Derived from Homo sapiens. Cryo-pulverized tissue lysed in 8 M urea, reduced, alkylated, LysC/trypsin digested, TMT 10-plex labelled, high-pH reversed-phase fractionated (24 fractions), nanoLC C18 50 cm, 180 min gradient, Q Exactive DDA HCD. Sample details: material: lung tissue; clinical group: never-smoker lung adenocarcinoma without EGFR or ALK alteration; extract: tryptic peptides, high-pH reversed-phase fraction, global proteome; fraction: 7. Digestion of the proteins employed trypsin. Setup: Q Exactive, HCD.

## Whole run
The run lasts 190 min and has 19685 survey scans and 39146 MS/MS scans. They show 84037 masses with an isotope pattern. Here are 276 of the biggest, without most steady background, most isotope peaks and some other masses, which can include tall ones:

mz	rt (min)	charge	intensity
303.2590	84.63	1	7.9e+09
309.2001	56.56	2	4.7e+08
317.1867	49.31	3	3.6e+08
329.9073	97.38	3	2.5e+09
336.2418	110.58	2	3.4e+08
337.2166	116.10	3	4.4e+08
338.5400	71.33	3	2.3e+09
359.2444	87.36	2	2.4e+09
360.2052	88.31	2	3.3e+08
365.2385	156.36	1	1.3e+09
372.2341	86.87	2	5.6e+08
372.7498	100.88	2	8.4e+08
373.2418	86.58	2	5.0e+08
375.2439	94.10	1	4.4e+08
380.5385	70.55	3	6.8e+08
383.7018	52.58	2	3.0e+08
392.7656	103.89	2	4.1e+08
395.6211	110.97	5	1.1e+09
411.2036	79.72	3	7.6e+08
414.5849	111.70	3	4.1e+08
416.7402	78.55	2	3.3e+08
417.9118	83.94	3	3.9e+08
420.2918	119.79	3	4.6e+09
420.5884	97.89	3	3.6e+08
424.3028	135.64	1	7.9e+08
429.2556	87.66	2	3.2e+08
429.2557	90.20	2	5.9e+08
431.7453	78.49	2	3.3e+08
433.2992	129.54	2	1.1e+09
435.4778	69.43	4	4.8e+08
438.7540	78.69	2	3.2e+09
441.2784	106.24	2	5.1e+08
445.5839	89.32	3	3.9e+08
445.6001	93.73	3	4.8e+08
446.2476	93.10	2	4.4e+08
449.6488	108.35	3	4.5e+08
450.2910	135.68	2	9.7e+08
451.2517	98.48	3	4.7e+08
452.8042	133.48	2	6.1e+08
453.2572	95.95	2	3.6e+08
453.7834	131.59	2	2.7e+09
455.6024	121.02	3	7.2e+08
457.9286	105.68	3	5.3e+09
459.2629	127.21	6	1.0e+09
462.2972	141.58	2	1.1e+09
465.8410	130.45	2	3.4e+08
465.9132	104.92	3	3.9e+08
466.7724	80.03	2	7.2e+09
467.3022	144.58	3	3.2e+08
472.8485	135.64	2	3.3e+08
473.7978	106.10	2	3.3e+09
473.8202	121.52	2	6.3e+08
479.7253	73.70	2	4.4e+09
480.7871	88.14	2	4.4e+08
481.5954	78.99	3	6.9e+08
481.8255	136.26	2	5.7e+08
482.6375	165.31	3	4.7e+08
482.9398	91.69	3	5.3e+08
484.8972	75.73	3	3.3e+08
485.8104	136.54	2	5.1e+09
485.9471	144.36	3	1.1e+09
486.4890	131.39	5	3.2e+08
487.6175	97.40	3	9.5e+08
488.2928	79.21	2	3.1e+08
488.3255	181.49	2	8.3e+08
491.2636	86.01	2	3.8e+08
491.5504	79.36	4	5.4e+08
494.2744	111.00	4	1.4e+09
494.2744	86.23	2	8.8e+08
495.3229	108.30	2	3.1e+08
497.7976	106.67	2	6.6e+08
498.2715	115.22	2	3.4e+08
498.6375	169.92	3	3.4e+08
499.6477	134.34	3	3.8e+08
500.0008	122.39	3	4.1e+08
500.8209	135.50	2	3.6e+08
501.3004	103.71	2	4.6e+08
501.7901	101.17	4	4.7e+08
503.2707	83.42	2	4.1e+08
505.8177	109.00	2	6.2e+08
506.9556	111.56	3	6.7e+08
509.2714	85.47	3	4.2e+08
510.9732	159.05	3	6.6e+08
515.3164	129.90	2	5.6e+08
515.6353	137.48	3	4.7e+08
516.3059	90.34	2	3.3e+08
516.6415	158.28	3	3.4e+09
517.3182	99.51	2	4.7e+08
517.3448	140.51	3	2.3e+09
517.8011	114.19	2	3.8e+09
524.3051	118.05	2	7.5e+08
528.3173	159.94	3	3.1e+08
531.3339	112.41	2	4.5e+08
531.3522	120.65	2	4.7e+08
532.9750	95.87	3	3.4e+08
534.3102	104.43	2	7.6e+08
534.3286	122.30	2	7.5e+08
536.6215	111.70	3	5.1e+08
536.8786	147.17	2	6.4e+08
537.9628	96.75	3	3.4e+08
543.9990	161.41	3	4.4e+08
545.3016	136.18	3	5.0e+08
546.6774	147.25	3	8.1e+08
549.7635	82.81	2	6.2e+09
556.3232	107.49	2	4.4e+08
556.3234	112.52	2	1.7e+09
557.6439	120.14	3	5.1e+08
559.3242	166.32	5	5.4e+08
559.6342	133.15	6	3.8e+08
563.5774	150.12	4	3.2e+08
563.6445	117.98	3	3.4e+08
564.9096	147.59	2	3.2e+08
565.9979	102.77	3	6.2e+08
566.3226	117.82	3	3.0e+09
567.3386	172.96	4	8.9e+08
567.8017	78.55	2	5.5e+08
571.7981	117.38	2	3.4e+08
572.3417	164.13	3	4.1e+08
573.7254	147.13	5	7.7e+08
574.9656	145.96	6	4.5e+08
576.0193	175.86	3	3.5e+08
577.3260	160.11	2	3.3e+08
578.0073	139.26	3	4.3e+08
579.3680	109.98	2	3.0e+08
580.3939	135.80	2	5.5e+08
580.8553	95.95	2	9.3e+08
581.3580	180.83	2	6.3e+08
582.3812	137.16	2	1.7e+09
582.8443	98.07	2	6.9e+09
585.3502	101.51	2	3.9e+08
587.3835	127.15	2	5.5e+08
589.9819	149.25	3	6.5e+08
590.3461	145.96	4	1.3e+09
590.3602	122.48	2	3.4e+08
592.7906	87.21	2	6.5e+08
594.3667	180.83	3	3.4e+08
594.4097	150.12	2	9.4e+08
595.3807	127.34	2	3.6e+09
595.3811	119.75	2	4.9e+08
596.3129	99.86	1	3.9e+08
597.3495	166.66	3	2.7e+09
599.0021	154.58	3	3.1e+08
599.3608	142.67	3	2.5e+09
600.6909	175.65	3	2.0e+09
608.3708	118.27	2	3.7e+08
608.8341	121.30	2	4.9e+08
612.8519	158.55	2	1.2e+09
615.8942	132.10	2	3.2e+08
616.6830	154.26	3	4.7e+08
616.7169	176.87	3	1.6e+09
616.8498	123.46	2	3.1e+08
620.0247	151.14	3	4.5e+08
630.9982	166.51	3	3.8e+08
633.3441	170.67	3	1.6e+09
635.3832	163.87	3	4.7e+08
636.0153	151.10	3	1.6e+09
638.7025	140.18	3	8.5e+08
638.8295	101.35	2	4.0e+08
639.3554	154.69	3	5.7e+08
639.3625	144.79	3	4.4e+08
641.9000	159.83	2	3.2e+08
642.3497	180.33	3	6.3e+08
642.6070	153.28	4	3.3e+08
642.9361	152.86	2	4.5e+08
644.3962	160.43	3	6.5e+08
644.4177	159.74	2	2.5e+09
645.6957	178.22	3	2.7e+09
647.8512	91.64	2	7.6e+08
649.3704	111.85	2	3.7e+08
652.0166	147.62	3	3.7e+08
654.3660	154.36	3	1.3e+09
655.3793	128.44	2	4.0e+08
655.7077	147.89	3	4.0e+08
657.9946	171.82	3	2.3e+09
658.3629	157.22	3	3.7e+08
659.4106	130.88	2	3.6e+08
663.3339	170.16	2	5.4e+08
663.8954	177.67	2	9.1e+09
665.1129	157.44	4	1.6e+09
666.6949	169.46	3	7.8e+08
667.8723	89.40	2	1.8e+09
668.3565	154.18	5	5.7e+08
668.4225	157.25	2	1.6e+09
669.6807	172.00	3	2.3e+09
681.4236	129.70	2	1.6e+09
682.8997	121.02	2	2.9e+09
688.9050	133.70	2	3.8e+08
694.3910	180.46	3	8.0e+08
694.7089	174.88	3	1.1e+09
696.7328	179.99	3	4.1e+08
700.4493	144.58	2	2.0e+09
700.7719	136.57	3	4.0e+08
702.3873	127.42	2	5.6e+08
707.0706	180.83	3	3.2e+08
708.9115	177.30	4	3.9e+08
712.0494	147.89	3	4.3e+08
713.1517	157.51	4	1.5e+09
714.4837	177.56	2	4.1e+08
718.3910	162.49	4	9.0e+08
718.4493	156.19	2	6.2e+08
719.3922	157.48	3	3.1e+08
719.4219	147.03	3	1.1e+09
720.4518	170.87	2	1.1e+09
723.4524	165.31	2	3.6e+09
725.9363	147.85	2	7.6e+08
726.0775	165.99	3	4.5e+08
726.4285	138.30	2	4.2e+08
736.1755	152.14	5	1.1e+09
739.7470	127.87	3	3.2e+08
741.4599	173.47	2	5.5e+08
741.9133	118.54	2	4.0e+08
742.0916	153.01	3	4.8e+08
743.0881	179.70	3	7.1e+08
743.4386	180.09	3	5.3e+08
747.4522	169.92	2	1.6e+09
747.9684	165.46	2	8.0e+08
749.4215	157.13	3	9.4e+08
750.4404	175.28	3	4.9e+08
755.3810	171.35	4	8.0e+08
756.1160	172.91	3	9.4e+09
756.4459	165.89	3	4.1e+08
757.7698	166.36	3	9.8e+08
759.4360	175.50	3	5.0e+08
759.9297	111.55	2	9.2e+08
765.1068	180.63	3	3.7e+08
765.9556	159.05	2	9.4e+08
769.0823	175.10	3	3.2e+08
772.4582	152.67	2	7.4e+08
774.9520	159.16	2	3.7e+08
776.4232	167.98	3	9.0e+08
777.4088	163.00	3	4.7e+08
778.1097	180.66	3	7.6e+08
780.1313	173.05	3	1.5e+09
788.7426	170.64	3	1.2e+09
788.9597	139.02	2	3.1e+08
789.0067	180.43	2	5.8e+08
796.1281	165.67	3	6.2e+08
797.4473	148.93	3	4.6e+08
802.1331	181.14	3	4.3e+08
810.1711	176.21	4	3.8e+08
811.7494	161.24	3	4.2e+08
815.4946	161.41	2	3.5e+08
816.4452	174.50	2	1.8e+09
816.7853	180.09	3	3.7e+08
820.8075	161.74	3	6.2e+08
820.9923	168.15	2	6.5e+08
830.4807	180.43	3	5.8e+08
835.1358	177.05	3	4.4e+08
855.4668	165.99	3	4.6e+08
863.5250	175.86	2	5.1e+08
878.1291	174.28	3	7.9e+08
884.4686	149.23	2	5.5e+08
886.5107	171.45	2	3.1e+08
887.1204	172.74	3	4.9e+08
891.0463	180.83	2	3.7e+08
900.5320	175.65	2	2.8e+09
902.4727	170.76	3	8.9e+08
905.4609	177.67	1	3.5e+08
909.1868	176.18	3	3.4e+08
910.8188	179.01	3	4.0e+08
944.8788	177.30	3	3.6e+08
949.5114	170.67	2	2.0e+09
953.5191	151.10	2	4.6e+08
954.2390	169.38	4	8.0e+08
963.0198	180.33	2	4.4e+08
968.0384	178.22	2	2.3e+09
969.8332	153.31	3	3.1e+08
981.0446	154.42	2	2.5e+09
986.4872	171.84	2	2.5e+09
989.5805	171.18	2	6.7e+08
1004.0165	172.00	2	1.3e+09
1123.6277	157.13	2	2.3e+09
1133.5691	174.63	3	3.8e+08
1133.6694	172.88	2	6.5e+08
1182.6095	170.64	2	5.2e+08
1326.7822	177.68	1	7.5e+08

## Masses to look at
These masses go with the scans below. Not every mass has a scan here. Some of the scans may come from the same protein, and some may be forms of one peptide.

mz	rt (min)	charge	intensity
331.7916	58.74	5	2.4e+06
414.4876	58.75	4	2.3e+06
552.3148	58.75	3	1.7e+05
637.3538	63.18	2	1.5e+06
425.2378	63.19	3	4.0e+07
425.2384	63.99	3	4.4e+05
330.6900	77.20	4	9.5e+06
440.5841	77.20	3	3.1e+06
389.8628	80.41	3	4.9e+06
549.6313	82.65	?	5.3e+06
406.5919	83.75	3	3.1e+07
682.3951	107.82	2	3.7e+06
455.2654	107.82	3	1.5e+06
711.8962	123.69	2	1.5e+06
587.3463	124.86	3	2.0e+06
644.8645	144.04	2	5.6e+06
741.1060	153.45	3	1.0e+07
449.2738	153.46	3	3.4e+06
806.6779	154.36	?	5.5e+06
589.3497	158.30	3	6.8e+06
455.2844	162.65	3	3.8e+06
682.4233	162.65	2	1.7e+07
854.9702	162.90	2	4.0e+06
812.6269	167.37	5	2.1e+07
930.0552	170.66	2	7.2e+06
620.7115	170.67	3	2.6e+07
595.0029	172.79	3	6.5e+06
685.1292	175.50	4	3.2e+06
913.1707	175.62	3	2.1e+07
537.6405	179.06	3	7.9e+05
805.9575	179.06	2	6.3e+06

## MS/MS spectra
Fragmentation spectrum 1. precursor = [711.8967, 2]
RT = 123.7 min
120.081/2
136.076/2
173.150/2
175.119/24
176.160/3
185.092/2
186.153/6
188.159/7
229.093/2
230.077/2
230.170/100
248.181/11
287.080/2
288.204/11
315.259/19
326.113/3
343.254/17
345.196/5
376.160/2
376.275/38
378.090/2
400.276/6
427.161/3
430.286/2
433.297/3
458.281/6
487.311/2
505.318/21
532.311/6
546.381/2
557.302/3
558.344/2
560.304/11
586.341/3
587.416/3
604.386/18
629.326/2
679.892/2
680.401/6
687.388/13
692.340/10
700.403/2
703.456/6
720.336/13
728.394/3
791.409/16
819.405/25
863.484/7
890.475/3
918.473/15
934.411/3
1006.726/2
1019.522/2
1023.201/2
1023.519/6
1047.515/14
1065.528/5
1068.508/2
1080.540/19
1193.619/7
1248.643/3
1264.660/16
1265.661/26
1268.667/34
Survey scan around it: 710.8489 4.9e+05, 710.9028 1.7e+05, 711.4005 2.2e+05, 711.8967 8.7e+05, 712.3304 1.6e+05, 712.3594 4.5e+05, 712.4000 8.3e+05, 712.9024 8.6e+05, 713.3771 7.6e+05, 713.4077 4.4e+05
Peak labels: {"376.275": "y1", "505.318": "y2", "604.386": "y3", "703.456": "y4", "863.484": "y5", "1023.519": "y6", "1080.540": "y7", "343.254": "b1", "400.276": "b2", "560.304": "b3", "720.336": "b4", "819.405": "b5", "918.473": "b6", "1047.515": "b7", "487.311": "y2-H2O", "315.259": "a1", "532.311": "a3", "692.340": "a4", "791.409": "a5", "890.475": "a6", "1019.522": "a7", "378.090": "int. GC(cam)C(cam)", "230.170": "cleaved tag"}
Best match: (tmt)-LGC(cam)C(cam)VVEK(tmt)
Certainty: 0.99
Close rivals: -
Source protein: CDC42 small effector protein 1 (CDC42SE1, Q9NRR8)

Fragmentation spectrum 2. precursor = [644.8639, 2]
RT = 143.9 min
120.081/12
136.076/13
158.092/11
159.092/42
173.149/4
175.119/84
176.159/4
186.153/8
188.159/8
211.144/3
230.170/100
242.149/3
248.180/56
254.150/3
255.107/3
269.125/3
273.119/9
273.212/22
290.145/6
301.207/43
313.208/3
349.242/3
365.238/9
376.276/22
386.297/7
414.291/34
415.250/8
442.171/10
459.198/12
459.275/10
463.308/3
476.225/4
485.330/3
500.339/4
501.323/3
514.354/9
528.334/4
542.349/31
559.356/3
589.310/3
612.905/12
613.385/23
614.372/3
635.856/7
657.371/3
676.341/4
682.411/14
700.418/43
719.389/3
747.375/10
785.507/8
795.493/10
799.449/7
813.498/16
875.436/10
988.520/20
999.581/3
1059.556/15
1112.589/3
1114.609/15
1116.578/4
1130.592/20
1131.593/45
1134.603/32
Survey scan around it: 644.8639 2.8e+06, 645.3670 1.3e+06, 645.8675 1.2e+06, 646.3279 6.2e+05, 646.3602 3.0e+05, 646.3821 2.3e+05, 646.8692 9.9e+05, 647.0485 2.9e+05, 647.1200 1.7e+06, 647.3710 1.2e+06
Peak labels: {"175.119": "y1", "290.145": "y2", "476.225": "y3", "589.310": "y4", "676.341": "y5", "747.375": "y6", "875.436": "y7", "988.520": "y8", "301.207": "b1", "414.291": "b2", "542.349": "b3", "613.385": "b4", "700.418": "b5", "813.498": "b6", "999.581": "b7", "1114.609": "b8", "158.092": "y1-NH3", "273.119": "y2-NH3", "459.198": "y3-NH3", "682.411": "b5-H2O", "795.493": "b6-H2O", "273.212": "a1", "386.297": "a2", "514.354": "a3", "785.507": "a6", "635.856": "precursor-H2O^2+", "242.149": "int. LQ", "159.092": "immonium W", "230.170": "cleaved tag"}
Best match: (tmt)-ALQASLWDR
Certainty: 0.99
Close rivals: -
Source protein: Rhomboid-related protein 4 (RHBDD1, Q8TEB9)

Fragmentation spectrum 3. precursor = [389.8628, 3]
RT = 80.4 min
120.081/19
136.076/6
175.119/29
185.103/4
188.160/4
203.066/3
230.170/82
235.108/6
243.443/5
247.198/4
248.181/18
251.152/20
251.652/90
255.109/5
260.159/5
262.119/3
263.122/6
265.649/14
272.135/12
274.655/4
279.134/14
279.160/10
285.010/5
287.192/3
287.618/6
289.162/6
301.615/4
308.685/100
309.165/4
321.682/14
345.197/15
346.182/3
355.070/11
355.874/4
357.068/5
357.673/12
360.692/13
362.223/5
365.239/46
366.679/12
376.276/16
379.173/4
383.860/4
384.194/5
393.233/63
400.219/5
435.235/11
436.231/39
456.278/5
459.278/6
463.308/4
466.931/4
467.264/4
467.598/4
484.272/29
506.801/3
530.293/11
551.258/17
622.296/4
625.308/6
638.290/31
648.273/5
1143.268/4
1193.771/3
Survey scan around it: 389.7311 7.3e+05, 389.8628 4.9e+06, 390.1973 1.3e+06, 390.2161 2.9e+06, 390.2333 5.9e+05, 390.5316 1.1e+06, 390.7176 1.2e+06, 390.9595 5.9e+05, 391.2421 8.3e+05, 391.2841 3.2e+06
Peak labels: {"175.119": "y1", "289.162": "y2", "436.231": "y3", "551.258": "y4", "638.290": "y5", "393.233": "b1", "530.293": "b2", "265.649": "b2^2+", "309.165": "b3^2+", "366.679": "b4^2+", "272.135": "y2-NH3", "379.173": "y6-H2O^2+", "357.673": "b4-H2O^2+", "365.239": "a1", "383.860": "precursor-H2O^3+", "120.081": "immonium F", "136.076": "immonium Y", "230.170": "cleaved tag", "384.194": "precursor-H2O^3+ isotope"}
Best match: (tmt)-YHSDFNR
Certainty: 0.99
Close rivals: -
Source protein: Scaffold attachment factor B1 (SAFB, Q15424)

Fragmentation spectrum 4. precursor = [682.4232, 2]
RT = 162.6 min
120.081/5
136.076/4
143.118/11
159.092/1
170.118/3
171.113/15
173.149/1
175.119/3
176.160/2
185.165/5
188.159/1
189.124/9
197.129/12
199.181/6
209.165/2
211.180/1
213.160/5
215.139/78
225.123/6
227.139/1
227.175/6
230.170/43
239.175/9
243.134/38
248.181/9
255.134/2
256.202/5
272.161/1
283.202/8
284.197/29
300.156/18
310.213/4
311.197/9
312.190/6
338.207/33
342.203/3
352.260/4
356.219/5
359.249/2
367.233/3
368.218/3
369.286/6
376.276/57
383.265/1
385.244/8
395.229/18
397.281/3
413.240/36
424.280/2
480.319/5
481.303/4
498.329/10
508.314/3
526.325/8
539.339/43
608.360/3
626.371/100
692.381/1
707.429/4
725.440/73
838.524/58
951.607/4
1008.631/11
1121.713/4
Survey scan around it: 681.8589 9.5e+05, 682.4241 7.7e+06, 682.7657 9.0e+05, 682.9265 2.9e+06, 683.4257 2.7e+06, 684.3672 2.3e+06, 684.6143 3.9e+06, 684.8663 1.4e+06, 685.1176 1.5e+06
Peak labels: {"376.276": "y1", "539.339": "y2", "626.371": "y3", "725.440": "y4", "838.524": "y5", "951.607": "y6", "1008.631": "y7", "1121.713": "y8", "243.134": "b2", "356.219": "b3", "413.240": "b4", "526.325": "b5", "359.249": "y1-NH3", "608.360": "y3-H2O", "707.429": "y4-H2O", "225.123": "b2-H2O", "338.207": "b3-H2O", "395.229": "b4-H2O", "508.314": "b5-H2O", "215.139": "a2", "385.244": "a4", "498.329": "a5", "143.118": "int. LG-CO", "171.113": "int. LG", "185.165": "int. IV-CO", "199.181": "int. IL-CO", "213.160": "int. IV", "227.175": "int. IL", "284.197": "int. ILG", "383.265": "int. GIIV", "397.281": "int. ILGI", "136.076": "immonium Y", "230.170": "cleaved tag"}
Best match: EILGIIVSYK(tmt)
Certainty: 0.95
Close rivals: -
Source protein: Beta-arrestin-1 (ARRB1, P49407) (or a close relative)

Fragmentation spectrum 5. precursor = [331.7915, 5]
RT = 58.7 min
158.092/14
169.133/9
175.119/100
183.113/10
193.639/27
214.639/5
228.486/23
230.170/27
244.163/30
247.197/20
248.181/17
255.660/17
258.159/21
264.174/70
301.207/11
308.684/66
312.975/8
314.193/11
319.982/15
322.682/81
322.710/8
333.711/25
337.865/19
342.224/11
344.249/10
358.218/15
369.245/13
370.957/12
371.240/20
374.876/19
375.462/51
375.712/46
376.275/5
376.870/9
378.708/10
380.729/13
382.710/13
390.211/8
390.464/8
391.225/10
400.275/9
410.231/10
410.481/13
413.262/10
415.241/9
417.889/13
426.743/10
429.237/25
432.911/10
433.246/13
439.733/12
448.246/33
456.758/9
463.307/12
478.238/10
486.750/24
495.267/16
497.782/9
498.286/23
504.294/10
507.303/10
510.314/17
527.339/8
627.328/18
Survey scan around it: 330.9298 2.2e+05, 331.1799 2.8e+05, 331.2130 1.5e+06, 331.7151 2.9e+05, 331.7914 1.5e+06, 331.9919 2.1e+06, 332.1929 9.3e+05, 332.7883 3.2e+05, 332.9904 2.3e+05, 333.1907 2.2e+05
Peak labels: {"175.119": "y1", "527.339": "y4", "264.174": "y4^2+", "342.224": "y5^2+", "228.486": "y5^3+", "456.758": "y7^2+", "337.865": "y8^3+", "193.639": "b1^2+", "258.159": "b2^2+", "322.682": "b3^2+", "429.237": "b5^2+", "486.750": "b6^2+", "376.870": "b7^3+", "158.092": "y1-NH3", "314.193": "y2-NH3", "413.262": "y3-NH3", "510.314": "y4-NH3", "255.660": "y4-NH3^2+", "333.711": "y5-NH3^2+", "391.225": "y6-NH3^2+", "448.246": "y7-NH3^2+", "497.782": "y8-NH3^2+", "498.286": "b2-NH3", "627.328": "b3-NH3", "478.238": "b6-NH3^2+", "230.170": "cleaved tag"}
Best match: (tmt)-REEVNDRPVRR
Certainty: 0.99
Close rivals: -
Source protein: Protein PRRC2C (PRRC2C, Q9Y520)

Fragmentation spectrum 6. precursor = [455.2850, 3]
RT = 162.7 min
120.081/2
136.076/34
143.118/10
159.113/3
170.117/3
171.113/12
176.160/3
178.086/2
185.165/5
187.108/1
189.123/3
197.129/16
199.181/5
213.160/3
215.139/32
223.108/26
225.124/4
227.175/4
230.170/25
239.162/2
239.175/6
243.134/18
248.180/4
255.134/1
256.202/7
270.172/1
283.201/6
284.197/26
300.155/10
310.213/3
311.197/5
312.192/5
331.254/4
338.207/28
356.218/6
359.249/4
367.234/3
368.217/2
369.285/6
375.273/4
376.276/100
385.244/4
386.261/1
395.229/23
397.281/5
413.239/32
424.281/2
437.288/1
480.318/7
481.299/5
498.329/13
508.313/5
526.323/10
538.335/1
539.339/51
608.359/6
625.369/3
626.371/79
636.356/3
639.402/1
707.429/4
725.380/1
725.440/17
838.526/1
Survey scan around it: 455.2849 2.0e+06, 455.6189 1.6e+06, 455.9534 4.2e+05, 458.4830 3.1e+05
The same neutral mass as scan 4, at another charge and at about the same time. The peaks in common include scan 4's b3, b4, b5, y1, y2, y3, y4 and y5.
Peak labels: {"376.276": "y1", "539.339": "y2", "270.172": "y2^2+", "626.371": "y3", "725.440": "y4", "838.526": "y5", "243.134": "b2", "356.218": "b3", "413.239": "b4", "526.323": "b5", "639.402": "b6", "359.249": "y1-NH3", "608.359": "y3-H2O", "707.429": "y4-H2O", "225.124": "b2-H2O", "338.207": "b3-H2O", "395.229": "b4-H2O", "508.313": "b5-H2O", "215.139": "a2", "385.244": "a4", "498.329": "a5", "143.118": "int. LG-CO", "159.113": "int. VS-CO", "171.113": "int. LG", "185.165": "int. IV-CO", "187.108": "int. VS", "199.181": "int. IL-CO", "213.160": "int. IV", "227.175": "int. IL", "284.197": "int. ILG", "397.281": "int. ILGI", "136.076": "immonium Y", "230.170": "cleaved tag"}
Best match: EILGIIVSYK(tmt)
Certainty: 0.95
Close rivals: -
Source protein: Beta-arrestin-1 (ARRB1, P49407) (or a close relative)

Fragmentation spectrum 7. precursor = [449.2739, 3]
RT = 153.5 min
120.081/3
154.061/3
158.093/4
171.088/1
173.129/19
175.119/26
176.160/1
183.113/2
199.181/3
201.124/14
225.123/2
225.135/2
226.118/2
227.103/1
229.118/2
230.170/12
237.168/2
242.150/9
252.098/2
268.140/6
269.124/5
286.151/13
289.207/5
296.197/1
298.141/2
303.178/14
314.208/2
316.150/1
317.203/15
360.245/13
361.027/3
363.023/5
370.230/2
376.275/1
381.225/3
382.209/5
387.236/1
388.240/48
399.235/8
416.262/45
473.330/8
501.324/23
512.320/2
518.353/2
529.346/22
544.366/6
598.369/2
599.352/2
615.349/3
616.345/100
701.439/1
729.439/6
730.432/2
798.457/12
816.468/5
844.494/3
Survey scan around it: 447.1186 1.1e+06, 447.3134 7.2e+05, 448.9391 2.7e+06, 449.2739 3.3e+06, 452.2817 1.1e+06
Peak labels: {"175.119": "y1", "303.178": "y2", "416.262": "y3", "529.346": "y4", "844.494": "y7", "317.203": "b1", "388.240": "b2", "501.324": "b3", "616.345": "b4", "729.439": "b5", "816.468": "b6", "158.093": "y1-NH3", "286.151": "y2-NH3", "399.235": "y3-NH3", "512.320": "y4-NH3", "598.369": "y5-H2O", "599.352": "y5-NH3", "370.230": "b2-H2O", "798.457": "b6-H2O", "289.207": "a1", "360.245": "a2", "473.330": "a3", "701.439": "a5", "173.129": "int. IS-CO", "183.113": "int. IS-H2O", "201.124": "int. IS", "229.118": "int. ID", "242.150": "int. LQ", "296.197": "int. ISI-H2O", "298.141": "int. DIS-H2O", "314.208": "int. ISI", "316.150": "int. DIS", "230.170": "cleaved tag"}
Best match: (tmt)-SAIDISILQR picked at isotope +1
Certainty: 0.99
Close rivals: -
Source protein: Engulfment and cell motility protein 1 (ELMO1, Q92556)

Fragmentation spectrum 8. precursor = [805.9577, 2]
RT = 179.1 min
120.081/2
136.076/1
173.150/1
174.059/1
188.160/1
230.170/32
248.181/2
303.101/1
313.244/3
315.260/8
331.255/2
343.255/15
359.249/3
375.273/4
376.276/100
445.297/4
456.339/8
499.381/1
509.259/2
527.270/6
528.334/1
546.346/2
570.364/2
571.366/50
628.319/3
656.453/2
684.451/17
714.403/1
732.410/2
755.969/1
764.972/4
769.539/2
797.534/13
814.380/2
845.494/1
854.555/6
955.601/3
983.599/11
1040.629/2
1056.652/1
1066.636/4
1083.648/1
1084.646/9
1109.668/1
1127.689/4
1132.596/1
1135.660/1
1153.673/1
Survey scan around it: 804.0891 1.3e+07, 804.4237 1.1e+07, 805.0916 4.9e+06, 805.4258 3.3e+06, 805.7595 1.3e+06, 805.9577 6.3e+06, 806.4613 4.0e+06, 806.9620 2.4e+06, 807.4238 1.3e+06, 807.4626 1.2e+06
Peak labels: {"376.276": "y1", "527.270": "y2", "628.319": "y3", "814.380": "y5", "343.255": "b1", "456.339": "b2", "571.366": "b3", "684.451": "b4", "797.534": "b5", "854.555": "b6", "983.599": "b7", "1084.646": "b8", "359.249": "y1-NH3", "509.259": "y2-H2O", "1066.636": "b8-H2O", "315.260": "a1", "656.453": "a4", "769.539": "a5", "955.601": "a7", "1056.652": "a8", "230.170": "cleaved tag"}
Best match: (tmt)-ILDILGETC(triox)K(tmt)
Certainty: 0.90
Close rivals: -
Source protein: Scaffold attachment factor B1 (SAFB, Q15424) (or a close relative)

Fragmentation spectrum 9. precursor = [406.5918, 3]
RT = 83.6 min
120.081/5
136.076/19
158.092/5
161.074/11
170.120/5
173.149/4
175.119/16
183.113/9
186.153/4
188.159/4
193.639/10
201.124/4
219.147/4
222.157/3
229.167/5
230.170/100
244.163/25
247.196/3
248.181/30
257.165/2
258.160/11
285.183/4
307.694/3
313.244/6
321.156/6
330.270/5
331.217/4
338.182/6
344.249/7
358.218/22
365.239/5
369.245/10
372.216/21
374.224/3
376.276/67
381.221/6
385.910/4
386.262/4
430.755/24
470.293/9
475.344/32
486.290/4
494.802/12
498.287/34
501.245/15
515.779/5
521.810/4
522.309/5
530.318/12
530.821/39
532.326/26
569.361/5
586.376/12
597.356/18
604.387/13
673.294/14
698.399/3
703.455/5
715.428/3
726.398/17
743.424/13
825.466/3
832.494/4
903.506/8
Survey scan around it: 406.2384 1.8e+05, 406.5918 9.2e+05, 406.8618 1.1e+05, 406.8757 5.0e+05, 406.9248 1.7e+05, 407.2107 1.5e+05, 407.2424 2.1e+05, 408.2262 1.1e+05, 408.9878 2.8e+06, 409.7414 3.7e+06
Peak labels: nothing assigned
Best match: no reliable match

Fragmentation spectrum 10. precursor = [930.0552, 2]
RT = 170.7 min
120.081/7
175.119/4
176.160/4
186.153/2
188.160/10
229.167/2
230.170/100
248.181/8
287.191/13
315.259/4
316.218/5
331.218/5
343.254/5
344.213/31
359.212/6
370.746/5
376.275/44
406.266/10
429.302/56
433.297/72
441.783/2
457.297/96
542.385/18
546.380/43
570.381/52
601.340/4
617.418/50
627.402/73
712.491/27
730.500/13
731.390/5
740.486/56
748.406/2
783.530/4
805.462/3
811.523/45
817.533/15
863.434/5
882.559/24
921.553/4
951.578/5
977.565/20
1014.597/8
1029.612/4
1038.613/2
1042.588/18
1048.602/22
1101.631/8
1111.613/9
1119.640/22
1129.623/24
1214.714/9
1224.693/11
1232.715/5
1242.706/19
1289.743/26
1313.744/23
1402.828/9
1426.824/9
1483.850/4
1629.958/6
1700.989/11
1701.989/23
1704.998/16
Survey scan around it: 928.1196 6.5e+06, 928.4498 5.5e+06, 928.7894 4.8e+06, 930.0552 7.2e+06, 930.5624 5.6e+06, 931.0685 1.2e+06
Peak labels: {"376.275": "y1", "433.297": "y2", "546.380": "y3", "617.418": "y4", "730.500": "y5", "817.533": "y6", "977.565": "y7", "1048.602": "y8", "1119.640": "y9", "1232.715": "y10", "1289.743": "y11", "1402.828": "y12", "287.191": "b1", "344.213": "b2", "457.297": "b3", "570.381": "b4", "627.402": "b5", "740.486": "b6", "811.523": "b7", "882.559": "b8", "1042.588": "b9", "1129.623": "b10", "1242.706": "b11", "1313.744": "b12", "1426.824": "b13", "1483.850": "b14", "1101.631": "y9-H2O", "1214.714": "y10-H2O", "1111.613": "b10-H2O", "1224.693": "b11-H2O", "316.218": "a2", "429.302": "a3", "542.385": "a4", "712.491": "a6", "783.530": "a7", "1014.597": "a9", "921.553": "precursor-NH3^2+", "230.170": "cleaved tag"}
Best match: (tmt)-GGLIGLAAC(cam)SIALGK(tmt)
Certainty: 0.90
Close rivals: -
Source protein: Protein VAC14 homolog (VAC14, Q08AM6)

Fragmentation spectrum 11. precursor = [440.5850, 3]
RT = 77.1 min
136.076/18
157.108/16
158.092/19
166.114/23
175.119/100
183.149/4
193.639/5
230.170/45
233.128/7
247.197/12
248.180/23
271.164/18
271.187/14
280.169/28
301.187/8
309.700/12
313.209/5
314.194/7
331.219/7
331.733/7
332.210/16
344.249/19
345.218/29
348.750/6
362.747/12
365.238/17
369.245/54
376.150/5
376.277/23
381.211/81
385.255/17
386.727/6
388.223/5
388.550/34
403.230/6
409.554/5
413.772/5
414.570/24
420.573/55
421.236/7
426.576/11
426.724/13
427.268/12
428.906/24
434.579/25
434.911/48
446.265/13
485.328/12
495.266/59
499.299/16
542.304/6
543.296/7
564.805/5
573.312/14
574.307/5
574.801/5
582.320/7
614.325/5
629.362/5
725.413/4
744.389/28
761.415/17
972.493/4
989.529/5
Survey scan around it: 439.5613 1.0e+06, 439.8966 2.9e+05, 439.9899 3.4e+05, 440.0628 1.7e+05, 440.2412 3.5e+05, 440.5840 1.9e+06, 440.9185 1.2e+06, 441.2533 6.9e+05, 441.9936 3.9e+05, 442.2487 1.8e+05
Peak labels: {"175.119": "y1", "331.219": "y2", "166.114": "y2^2+", "280.169": "y4^2+", "193.639": "b1^2+", "761.415": "b4", "381.211": "b4^2+", "989.529": "b6", "495.266": "b6^2+", "573.312": "b7^2+", "157.108": "y1-H2O", "158.092": "y1-NH3", "313.209": "y2-H2O", "314.194": "y2-NH3", "542.304": "y4-NH3", "271.164": "y4-H2O^2+", "629.362": "b3-NH3", "744.389": "b4-NH3", "972.493": "b6-NH3", "564.805": "b7-NH3^2+", "434.579": "precursor-H2O^3+", "434.911": "precursor-NH3^3+", "376.150": "int. PYD", "136.076": "immonium Y", "230.170": "cleaved tag"}
Best match: (tmt)-RPYDLDRR
Certainty: 0.85
Close rivals: -
Source protein: Scaffold attachment factor B1 (SAFB, Q15424) (or a close relative)

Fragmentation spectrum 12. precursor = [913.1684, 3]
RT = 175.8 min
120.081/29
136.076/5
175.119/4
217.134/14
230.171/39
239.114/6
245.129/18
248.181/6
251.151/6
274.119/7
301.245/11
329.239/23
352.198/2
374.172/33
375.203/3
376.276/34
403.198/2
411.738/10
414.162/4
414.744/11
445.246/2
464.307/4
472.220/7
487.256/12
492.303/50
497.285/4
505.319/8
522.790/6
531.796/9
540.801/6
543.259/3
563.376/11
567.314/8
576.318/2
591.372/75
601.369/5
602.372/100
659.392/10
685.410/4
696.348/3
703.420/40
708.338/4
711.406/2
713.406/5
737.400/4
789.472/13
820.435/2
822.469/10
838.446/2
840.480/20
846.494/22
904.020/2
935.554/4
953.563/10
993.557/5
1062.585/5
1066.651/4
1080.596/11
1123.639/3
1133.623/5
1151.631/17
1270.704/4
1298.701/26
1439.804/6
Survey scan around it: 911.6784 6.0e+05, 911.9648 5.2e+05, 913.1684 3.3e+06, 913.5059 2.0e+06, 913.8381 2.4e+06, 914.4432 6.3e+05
Peak labels: {"376.276": "y1", "505.319": "y2", "602.372": "y3", "703.420": "y4", "840.480": "y5", "953.563": "y6", "1066.651": "y7", "1439.804": "y10", "329.239": "b1", "492.303": "b2", "591.372": "b3", "789.472": "b5", "846.494": "b6", "993.557": "b7", "1080.596": "b8", "1151.631": "b9", "1298.701": "b10", "685.410": "y4-H2O", "822.469": "y5-H2O", "411.738": "y5-H2O^2+", "935.554": "y6-H2O", "711.406": "y10-H2O^2+", "1062.585": "b8-H2O", "1133.623": "b9-H2O", "301.245": "a1", "464.307": "a2", "563.376": "a3", "1123.639": "a9", "1270.704": "a10", "217.134": "int. FP-CO", "239.114": "int. HT", "245.129": "int. FP", "251.151": "int. LH", "352.198": "int. LHT", "374.172": "int. PFE", "403.198": "int. PTGF", "487.256": "int. PFEL", "737.400": "int. PFELLH", "120.081": "immonium F", "136.076": "immonium Y", "230.171": "cleaved tag"}
Best match: (tmt)-VYVPTGFSAFPFELLHTPEK(tmt)
Certainty: 0.99
Close rivals: -
Source protein: Epoxide hydrolase 1 (EPHX1, P07099)

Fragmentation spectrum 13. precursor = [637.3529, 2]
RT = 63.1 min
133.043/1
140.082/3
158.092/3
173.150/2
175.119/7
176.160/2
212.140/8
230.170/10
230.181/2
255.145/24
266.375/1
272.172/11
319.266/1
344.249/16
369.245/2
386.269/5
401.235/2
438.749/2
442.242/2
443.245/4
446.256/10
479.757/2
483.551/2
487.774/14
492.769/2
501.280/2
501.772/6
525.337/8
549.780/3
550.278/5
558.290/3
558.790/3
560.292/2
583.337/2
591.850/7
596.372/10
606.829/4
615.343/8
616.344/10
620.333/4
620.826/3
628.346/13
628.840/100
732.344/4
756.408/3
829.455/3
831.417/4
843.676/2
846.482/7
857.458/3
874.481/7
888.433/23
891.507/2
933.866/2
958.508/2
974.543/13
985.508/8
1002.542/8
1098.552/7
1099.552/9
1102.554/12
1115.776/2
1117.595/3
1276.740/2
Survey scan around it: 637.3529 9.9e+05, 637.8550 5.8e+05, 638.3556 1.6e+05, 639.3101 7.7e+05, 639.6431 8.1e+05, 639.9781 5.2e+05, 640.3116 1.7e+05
Peak labels: {"175.119": "y1", "272.172": "y2", "501.280": "y4", "732.344": "y6", "831.417": "y7", "888.433": "y8", "386.269": "b1", "874.481": "b6", "1002.542": "b7", "501.772": "b7^2+", "158.092": "y1-NH3", "255.145": "y2-NH3", "525.337": "b3-NH3", "596.372": "b4-NH3", "756.408": "b5-NH3", "857.458": "b6-NH3", "985.508": "b7-NH3", "492.769": "b7-H2O^2+", "846.482": "a6", "974.543": "a7", "628.346": "precursor-H2O^2+", "628.840": "precursor-NH3^2+", "133.043": "immonium C(cam)", "230.170": "cleaved tag"}
Best match: (tmt)-RGVAC(cam)TQPR
Certainty: 0.99
Close rivals: -
Source protein: ATP-dependent RNA helicase DHX15 (DHX15, O43143)

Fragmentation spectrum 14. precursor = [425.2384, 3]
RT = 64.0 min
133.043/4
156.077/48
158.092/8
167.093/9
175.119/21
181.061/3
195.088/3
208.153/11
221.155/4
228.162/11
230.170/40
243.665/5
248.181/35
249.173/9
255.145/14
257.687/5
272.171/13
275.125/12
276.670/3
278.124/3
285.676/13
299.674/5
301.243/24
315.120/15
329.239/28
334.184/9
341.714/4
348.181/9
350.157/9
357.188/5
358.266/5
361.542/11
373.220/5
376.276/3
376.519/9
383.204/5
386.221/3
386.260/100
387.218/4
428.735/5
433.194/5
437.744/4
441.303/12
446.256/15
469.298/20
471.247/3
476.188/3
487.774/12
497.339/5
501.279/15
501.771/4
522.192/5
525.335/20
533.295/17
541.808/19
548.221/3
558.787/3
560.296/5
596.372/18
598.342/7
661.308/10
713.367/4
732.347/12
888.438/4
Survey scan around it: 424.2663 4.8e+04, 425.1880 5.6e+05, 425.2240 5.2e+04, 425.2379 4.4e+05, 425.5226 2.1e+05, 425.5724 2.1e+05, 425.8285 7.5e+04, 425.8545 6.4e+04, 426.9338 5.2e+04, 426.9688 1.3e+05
Same neutral mass as scan 13, at another charge. The peaks in common include scan 13's b7^2+, y1, y2, y4, y6 and y8.
Peak labels: {"175.119": "y1", "272.171": "y2", "501.279": "y4", "661.308": "y5", "732.347": "y6", "888.438": "y8", "387.218": "b5^2+", "437.744": "b6^2+", "501.771": "b7^2+", "158.092": "y1-NH3", "255.145": "y2-NH3", "383.204": "y3-NH3", "525.335": "b3-NH3", "596.372": "b4-NH3", "428.735": "b6-H2O^2+", "133.043": "immonium C(cam)", "230.170": "cleaved tag"}
Best match: (tmt)-RGVAC(cam)TQPR
Certainty: 0.99
Close rivals: -
Source protein: ATP-dependent RNA helicase DHX15 (DHX15, O43143)

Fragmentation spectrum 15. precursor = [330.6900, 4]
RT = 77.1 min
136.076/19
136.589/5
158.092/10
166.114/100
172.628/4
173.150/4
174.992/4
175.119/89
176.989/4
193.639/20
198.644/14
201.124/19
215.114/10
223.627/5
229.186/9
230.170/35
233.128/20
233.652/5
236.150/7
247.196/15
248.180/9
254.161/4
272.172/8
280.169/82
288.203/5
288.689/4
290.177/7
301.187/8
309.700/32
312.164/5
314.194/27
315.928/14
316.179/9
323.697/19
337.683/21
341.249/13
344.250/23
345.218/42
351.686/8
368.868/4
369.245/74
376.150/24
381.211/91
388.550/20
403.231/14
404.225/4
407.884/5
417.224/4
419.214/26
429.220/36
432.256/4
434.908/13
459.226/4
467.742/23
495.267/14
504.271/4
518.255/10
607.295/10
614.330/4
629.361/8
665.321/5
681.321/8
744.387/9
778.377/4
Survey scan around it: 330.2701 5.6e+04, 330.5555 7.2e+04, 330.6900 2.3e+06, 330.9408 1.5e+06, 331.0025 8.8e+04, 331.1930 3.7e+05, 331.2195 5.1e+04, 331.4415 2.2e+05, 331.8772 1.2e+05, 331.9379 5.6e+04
Same neutral mass as scan 11, in a different charge state and at about the same time. Recurring here: scan 11's b1^2+, b4^2+, b6^2+, y1, y2^2+ and y4^2+.
Peak labels: {"175.119": "y1", "166.114": "y2^2+", "223.627": "y3^2+", "280.169": "y4^2+", "337.683": "y5^2+", "419.214": "y6^2+", "467.742": "y7^2+", "312.164": "y7^3+", "193.639": "b1^2+", "323.697": "b3^2+", "381.211": "b4^2+", "495.267": "b6^2+", "158.092": "y1-NH3", "314.194": "y2-NH3", "429.220": "y3-NH3", "215.114": "y3-NH3^2+", "459.226": "y7-NH3^2+", "233.652": "b2-NH3^2+", "629.361": "b3-NH3", "744.387": "b4-NH3", "376.150": "int. PYD", "136.076": "immonium Y", "230.170": "cleaved tag"}
Best match: (tmt)-RPYDLDRR
Certainty: 0.99
Close rivals: -
Source protein: Scaffold attachment factor B1 (SAFB, Q15424) (or a close relative)

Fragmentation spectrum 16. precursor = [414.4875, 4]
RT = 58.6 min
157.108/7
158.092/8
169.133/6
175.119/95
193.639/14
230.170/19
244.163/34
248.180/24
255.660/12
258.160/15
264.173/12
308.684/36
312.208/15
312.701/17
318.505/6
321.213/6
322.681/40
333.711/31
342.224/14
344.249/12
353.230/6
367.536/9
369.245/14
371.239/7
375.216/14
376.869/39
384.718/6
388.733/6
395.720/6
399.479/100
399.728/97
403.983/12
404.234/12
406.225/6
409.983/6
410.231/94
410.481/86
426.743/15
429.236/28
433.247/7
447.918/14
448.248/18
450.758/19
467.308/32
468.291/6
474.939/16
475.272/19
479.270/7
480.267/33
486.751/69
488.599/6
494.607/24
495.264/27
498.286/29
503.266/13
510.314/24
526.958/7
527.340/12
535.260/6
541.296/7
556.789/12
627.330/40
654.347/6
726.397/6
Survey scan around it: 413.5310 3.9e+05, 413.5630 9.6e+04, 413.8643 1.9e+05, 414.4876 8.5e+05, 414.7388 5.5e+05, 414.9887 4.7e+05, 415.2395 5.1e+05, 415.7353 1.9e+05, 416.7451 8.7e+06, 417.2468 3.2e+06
The same neutral mass as scan 5, in a different charge state and at about the same time. Shared peaks include scan 5's b3^2+, b5^2+, b6^2+, b7^3+, y1, y4, y4^2+ and y5^2+.
Peak labels: {"175.119": "y1", "527.340": "y4", "264.173": "y4^2+", "342.224": "y5^2+", "193.639": "b1^2+", "258.160": "b2^2+", "322.681": "b3^2+", "429.236": "b5^2+", "486.751": "b6^2+", "376.869": "b7^3+", "157.108": "y1-H2O", "158.092": "y1-NH3", "510.314": "y4-NH3", "255.660": "y4-NH3^2+", "333.711": "y5-NH3^2+", "448.248": "y7-NH3^2+", "498.286": "b2-NH3", "627.330": "b3-NH3", "726.397": "b4-NH3", "654.347": "b9-NH3^2+", "409.983": "precursor-H2O^4+", "410.231": "precursor-NH3^4+", "353.230": "int. RPV", "230.170": "cleaved tag", "410.481": "precursor-NH3^4+ isotope"}
Best match: (tmt)-REEVNDRPVRR
Certainty: 0.99
Close rivals: -
Source protein: Protein PRRC2C (PRRC2C, Q9Y520)

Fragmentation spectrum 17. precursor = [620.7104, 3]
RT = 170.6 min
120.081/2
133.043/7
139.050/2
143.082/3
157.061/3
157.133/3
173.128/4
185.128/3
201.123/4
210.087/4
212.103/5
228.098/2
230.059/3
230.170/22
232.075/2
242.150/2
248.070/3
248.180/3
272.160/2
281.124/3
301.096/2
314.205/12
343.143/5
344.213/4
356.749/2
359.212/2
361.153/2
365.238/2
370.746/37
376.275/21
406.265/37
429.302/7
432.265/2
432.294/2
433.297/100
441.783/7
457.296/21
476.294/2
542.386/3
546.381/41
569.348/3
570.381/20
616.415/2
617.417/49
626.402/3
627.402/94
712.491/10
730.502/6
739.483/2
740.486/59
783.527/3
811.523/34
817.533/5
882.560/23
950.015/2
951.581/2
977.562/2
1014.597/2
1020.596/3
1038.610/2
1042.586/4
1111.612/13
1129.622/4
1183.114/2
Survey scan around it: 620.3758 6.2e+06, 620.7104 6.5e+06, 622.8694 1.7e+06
Peak labels: {"376.275": "y1", "433.297": "y2", "546.381": "y3", "617.417": "y4", "730.502": "y5", "817.533": "y6", "977.562": "y7", "344.213": "b2", "457.296": "b3", "570.381": "b4", "627.402": "b5", "740.486": "b6", "811.523": "b7", "882.560": "b8", "1042.586": "b9", "1129.622": "b10", "1111.612": "b10-H2O", "429.302": "a3", "542.386": "a4", "712.491": "a6", "783.527": "a7", "1014.597": "a9", "143.082": "int. AA", "157.133": "int. LA-CO", "173.128": "int. SI-CO", "185.128": "int. LA", "201.123": "int. SI", "230.059": "int. C(cam)S-H2O", "232.075": "int. AC(cam)", "242.150": "int. GLA", "248.070": "int. C(cam)S", "272.160": "int. SIA", "343.143": "int. C(cam)SI-H2O", "361.153": "int. C(cam)SI", "133.043": "immonium C(cam)", "230.170": "cleaved tag"}
Best match: (tmt)-GGLIGLAAC(cam)SIALGK(tmt) picked at isotope +1
Certainty: 0.99
Close rivals: -
Source protein: Protein VAC14 homolog (VAC14, Q08AM6)

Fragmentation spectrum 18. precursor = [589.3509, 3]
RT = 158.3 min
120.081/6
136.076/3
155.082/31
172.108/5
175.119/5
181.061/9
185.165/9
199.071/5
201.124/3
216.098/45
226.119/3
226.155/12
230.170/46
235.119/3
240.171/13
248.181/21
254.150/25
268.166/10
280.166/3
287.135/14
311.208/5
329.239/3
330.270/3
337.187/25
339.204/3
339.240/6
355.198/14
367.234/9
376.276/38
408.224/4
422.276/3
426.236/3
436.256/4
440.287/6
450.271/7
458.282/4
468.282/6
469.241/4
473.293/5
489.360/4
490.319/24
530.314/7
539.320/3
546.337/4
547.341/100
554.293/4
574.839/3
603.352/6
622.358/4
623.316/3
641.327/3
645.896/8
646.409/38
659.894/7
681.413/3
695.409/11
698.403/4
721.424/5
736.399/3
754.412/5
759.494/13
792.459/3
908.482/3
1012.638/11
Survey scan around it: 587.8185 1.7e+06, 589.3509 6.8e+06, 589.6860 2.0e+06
Peak labels: {"376.276": "y1", "490.319": "y2", "547.341": "y3", "646.409": "y4", "759.494": "y5", "1012.638": "y8", "216.098": "b2", "287.135": "b3", "554.293": "b6", "641.327": "b7", "754.412": "b8", "908.482": "b10", "473.293": "y2-NH3", "530.314": "y3-NH3", "199.071": "b2-NH3", "623.316": "b7-H2O", "736.399": "b8-H2O", "155.082": "int. PG", "201.124": "int. IS", "226.119": "int. APG", "254.150": "int. PGV", "268.166": "int. PGI", "339.204": "int. APGI", "355.198": "int. PGIS", "367.234": "int. LPGV", "468.282": "int. PGISL", "230.170": "cleaved tag"}
Best match: SQAPGISLPGVLVGNK(tmt)
Certainty: 0.99
Close rivals: -
Source protein: Intraflagellar transport protein 27 homolog (IFT27, Q9BW83)

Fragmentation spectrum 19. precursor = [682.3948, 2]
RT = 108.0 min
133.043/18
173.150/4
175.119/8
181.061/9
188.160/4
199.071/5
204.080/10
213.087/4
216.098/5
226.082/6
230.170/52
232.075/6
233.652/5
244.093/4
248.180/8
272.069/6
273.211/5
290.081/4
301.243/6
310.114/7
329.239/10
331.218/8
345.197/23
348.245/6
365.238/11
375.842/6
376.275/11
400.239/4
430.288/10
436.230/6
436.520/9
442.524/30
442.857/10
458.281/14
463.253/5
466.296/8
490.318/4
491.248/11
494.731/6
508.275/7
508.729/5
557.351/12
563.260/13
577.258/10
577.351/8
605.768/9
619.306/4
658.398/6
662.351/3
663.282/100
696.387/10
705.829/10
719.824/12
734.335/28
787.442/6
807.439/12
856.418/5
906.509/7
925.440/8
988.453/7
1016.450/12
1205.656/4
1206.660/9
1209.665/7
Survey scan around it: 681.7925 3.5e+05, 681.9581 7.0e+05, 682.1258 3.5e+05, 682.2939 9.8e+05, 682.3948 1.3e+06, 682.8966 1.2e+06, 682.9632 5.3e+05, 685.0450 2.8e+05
Peak labels: {"376.275": "y1", "490.318": "y2", "577.351": "y3", "807.439": "y5", "906.509": "y6", "345.197": "b1", "458.281": "b2", "557.351": "b3", "658.398": "b4", "787.442": "b5", "430.288": "a2", "230.170": "cleaved tag"}
Best match: (tmt)-DIVTESNK(tmt)
Certainty: 0.99
Close rivals: -
Source protein: Protein VAC14 homolog (VAC14, Q08AM6)

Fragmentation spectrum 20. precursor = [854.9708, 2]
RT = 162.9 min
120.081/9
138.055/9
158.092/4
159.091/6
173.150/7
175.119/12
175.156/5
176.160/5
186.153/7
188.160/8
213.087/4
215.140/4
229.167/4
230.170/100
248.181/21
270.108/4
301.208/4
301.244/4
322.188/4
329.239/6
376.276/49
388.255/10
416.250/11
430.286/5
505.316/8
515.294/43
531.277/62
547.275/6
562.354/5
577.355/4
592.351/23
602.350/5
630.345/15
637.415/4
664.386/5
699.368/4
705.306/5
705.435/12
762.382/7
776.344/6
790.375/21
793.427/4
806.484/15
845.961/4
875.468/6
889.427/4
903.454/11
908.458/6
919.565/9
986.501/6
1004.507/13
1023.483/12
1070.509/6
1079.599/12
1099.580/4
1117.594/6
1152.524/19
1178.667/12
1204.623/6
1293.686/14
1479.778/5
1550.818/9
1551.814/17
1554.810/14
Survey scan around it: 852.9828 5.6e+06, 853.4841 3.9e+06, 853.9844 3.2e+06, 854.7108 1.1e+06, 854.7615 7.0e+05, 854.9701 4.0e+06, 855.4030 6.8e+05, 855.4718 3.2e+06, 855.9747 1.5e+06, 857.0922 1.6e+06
Peak labels: {"376.276": "y1", "505.316": "y2", "592.351": "y3", "705.435": "y4", "806.484": "y5", "919.565": "y6", "1079.599": "y7", "1178.667": "y8", "1293.686": "y9", "416.250": "b1", "531.277": "b2", "630.345": "b3", "790.375": "b4", "903.454": "b5", "1004.507": "b6", "1117.594": "b7", "1204.623": "b8", "986.501": "b6-H2O", "1099.580": "b7-H2O", "388.255": "a1", "602.350": "a3", "762.382": "a4", "875.468": "a5", "845.961": "precursor-H2O^2+", "215.140": "int. LT", "159.091": "immonium W", "230.170": "cleaved tag"}
Best match: (tmt)-WDVC(cam)LTLSEK(tmt)
Certainty: 0.99
Close rivals: -
Source protein: DNA topoisomerase 2-beta (TOP2B, Q02880)

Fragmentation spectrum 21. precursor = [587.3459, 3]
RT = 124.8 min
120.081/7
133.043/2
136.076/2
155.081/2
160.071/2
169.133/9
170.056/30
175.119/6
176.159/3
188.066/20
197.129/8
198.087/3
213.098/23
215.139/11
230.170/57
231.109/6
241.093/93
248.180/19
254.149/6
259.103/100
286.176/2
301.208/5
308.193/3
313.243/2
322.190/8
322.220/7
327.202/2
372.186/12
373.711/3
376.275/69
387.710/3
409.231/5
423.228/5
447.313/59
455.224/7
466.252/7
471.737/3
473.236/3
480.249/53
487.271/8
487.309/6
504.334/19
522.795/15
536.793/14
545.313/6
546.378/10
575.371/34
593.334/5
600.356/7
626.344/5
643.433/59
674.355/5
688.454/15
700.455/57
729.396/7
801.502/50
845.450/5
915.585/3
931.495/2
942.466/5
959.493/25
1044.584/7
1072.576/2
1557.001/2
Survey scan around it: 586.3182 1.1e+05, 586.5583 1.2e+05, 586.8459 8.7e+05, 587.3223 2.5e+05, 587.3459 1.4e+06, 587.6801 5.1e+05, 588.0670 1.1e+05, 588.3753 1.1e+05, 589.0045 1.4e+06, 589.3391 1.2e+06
Peak labels: {"376.275": "y1", "504.334": "y2", "575.371": "y3", "688.454": "y4", "915.585": "y6", "322.190": "b3^2+", "387.710": "b4^2+", "845.450": "b5", "423.228": "b5^2+", "959.493": "b6", "480.249": "b6^2+", "1072.576": "b7", "536.793": "b7^2+", "593.334": "b8^2+", "487.309": "y2-NH3", "626.344": "b3-NH3", "942.466": "b6-NH3", "471.737": "b6-NH3^2+", "931.495": "a6", "1044.584": "a7", "230.170": "cleaved tag"}
Best match: (tmt)-RQEMANILAQK(tmt)
Certainty: 0.99
Close rivals: -
Source protein: Engulfment and cell motility protein 1 (ELMO1, Q92556)

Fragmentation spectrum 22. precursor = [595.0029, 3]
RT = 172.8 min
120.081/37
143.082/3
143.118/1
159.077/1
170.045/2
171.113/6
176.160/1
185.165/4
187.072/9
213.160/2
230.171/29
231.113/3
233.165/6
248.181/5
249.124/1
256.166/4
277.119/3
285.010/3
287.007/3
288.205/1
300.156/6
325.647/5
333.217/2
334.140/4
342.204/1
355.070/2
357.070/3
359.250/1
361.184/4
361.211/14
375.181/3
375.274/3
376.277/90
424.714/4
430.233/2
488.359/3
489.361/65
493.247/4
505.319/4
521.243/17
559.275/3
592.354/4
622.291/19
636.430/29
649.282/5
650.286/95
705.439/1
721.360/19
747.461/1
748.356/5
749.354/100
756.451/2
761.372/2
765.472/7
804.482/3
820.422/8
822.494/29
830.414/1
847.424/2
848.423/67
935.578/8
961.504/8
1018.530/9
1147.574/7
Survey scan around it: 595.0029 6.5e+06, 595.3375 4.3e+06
Peak labels: {"376.277": "y1", "489.361": "y2", "636.430": "y3", "765.472": "y4", "822.494": "y5", "935.578": "y6", "361.211": "b1", "521.243": "b2", "650.286": "b3", "749.354": "b4", "848.423": "b5", "961.504": "b6", "1018.530": "b7", "1147.574": "b8", "359.250": "y1-NH3", "747.461": "y4-H2O", "804.482": "y5-H2O", "830.414": "b5-H2O", "333.217": "a1", "493.247": "a2", "622.291": "a3", "721.360": "a4", "143.118": "int. LG-CO", "159.077": "int. GE-CO", "171.113": "int. LG", "185.165": "int. VL-CO", "187.072": "int. GE", "213.160": "int. VL", "249.124": "int. EF-CO", "277.119": "int. EF", "300.156": "int. LGE", "334.140": "int. GEF", "120.081": "immonium F", "230.171": "cleaved tag"}
Best match: (tmt)-MC(cam)EVVLGEFLK(tmt)
Certainty: 0.99
Close rivals: -
Source protein: Protein VAC14 homolog (VAC14, Q08AM6)

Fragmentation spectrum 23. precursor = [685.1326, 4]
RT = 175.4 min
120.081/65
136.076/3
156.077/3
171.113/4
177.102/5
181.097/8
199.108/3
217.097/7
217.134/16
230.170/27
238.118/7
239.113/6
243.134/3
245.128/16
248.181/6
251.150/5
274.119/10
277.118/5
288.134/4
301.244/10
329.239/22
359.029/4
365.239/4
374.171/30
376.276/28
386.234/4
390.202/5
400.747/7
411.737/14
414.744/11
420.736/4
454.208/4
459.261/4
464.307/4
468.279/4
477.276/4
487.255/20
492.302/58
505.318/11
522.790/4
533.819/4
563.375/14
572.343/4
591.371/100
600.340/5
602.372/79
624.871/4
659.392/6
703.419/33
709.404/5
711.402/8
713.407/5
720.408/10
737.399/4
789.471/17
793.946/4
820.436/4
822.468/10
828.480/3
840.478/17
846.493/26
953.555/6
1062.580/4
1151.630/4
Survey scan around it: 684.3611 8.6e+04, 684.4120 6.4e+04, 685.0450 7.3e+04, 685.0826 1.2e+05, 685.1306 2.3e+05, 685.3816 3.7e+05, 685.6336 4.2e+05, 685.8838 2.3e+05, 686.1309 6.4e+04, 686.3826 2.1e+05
Same neutral mass as scan 12, in a different charge state and at about the same time. The peaks in common include scan 12's b6, b9, y1, y2, y3, y4, y5 and y6.
Peak labels: {"376.276": "y1", "505.318": "y2", "602.372": "y3", "703.419": "y4", "840.478": "y5", "953.555": "y6", "720.408": "y10^2+", "793.946": "y11^2+", "329.239": "b1", "492.302": "b2", "591.371": "b3", "789.471": "b5", "846.493": "b6", "1151.630": "b9", "822.468": "y5-H2O", "411.737": "y5-H2O^2+", "468.279": "y6-H2O^2+", "711.402": "y10-H2O^2+", "828.480": "b6-H2O", "1062.580": "b8-H2O", "301.244": "a1", "464.307": "a2", "563.375": "a3", "171.113": "int. PT-CO", "181.097": "int. PT-H2O", "199.108": "int. PT", "217.134": "int. FP-CO", "239.113": "int. HT", "243.134": "int. EL", "245.128": "int. FP", "251.150": "int. LH", "277.118": "int. FE", "374.171": "int. PFE", "390.202": "int. FEL", "487.255": "int. PFEL", "600.340": "int. PFELL", "737.399": "int. PFELLH", "120.081": "immonium F", "136.076": "immonium Y", "230.170": "cleaved tag"}
Best match: (tmt)-VYVPTGFSAFPFELLHTPEK(tmt)
Certainty: 0.99
Close rivals: -
Source protein: Epoxide hydrolase 1 (EPHX1, P07099)

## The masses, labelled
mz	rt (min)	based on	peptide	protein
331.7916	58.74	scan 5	(tmt)-REEVNDRPVRR	PRRC2C
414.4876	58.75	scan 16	(tmt)-REEVNDRPVRR	PRRC2C
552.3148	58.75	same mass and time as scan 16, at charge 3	(tmt)-REEVNDRPVRR	PRRC2C
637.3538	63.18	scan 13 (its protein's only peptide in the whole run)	(tmt)-RGVAC(cam)TQPR	DHX15 (rests on one peptide)
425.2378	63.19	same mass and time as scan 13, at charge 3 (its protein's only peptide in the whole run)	(tmt)-RGVAC(cam)TQPR	DHX15 (rests on one peptide)
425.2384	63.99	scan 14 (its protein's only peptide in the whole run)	(tmt)-RGVAC(cam)TQPR	DHX15 (rests on one peptide)
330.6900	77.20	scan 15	(tmt)-RPYDLDRR	SAFB (or a close relative)
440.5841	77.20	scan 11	(tmt)-RPYDLDRR	SAFB (or a close relative)
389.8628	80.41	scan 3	(tmt)-YHSDFNR	SAFB
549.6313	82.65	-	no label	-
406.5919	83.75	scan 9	no label	-
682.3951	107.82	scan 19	(tmt)-DIVTESNK(tmt)	VAC14
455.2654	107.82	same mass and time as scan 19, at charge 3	(tmt)-DIVTESNK(tmt)	VAC14
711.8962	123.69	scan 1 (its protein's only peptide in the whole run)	(tmt)-LGC(cam)C(cam)VVEK(tmt)	CDC42SE1 (rests on one peptide)
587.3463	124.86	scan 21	(tmt)-RQEMANILAQK(tmt)	ELMO1
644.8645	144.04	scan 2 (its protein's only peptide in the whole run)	(tmt)-ALQASLWDR	RHBDD1 (rests on one peptide)
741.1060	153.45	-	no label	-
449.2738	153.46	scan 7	(tmt)-SAIDISILQR picked at isotope +1	ELMO1
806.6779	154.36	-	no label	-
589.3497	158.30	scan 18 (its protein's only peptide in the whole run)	SQAPGISLPGVLVGNK(tmt)	IFT27 (rests on one peptide)
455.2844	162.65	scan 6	EILGIIVSYK(tmt)	ARRB1 (or a close relative)
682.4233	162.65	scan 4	EILGIIVSYK(tmt)	ARRB1 (or a close relative)
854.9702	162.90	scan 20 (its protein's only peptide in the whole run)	(tmt)-WDVC(cam)LTLSEK(tmt)	TOP2B (rests on one peptide)
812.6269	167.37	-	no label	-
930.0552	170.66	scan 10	(tmt)-GGLIGLAAC(cam)SIALGK(tmt)	VAC14
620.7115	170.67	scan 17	(tmt)-GGLIGLAAC(cam)SIALGK(tmt) picked at isotope +1	VAC14
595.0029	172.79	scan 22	(tmt)-MC(cam)EVVLGEFLK(tmt)	VAC14
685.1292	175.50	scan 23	(tmt)-VYVPTGFSAFPFELLHTPEK(tmt)	EPHX1
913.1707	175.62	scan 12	(tmt)-VYVPTGFSAFPFELLHTPEK(tmt)	EPHX1
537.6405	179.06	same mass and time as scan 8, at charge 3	(tmt)-ILDILGETC(triox)K(tmt)	SAFB (or a close relative)
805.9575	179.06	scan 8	(tmt)-ILDILGETC(triox)K(tmt)	SAFB (or a close relative)

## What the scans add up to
- Scans 3, 8, 11 and 15: 3 peptides of Scaffold attachment factor B1 (SAFB, Q15424). These scans cover residues 217-226, 712-719 and 736-742 of its 915 residues. 2 of the peptides could also come from a close relative.
- Scans 7 and 21: 2 peptides of Engulfment and cell motility protein 1 (ELMO1, Q92556). These scans cover residues 191-200 and 259-269 of its 727 residues.
- Scans 10, 17, 19 and 22: 3 peptides of Protein VAC14 homolog (VAC14, Q08AM6). These scans cover residues 71-85, 163-170 and 235-245 of its 782 residues.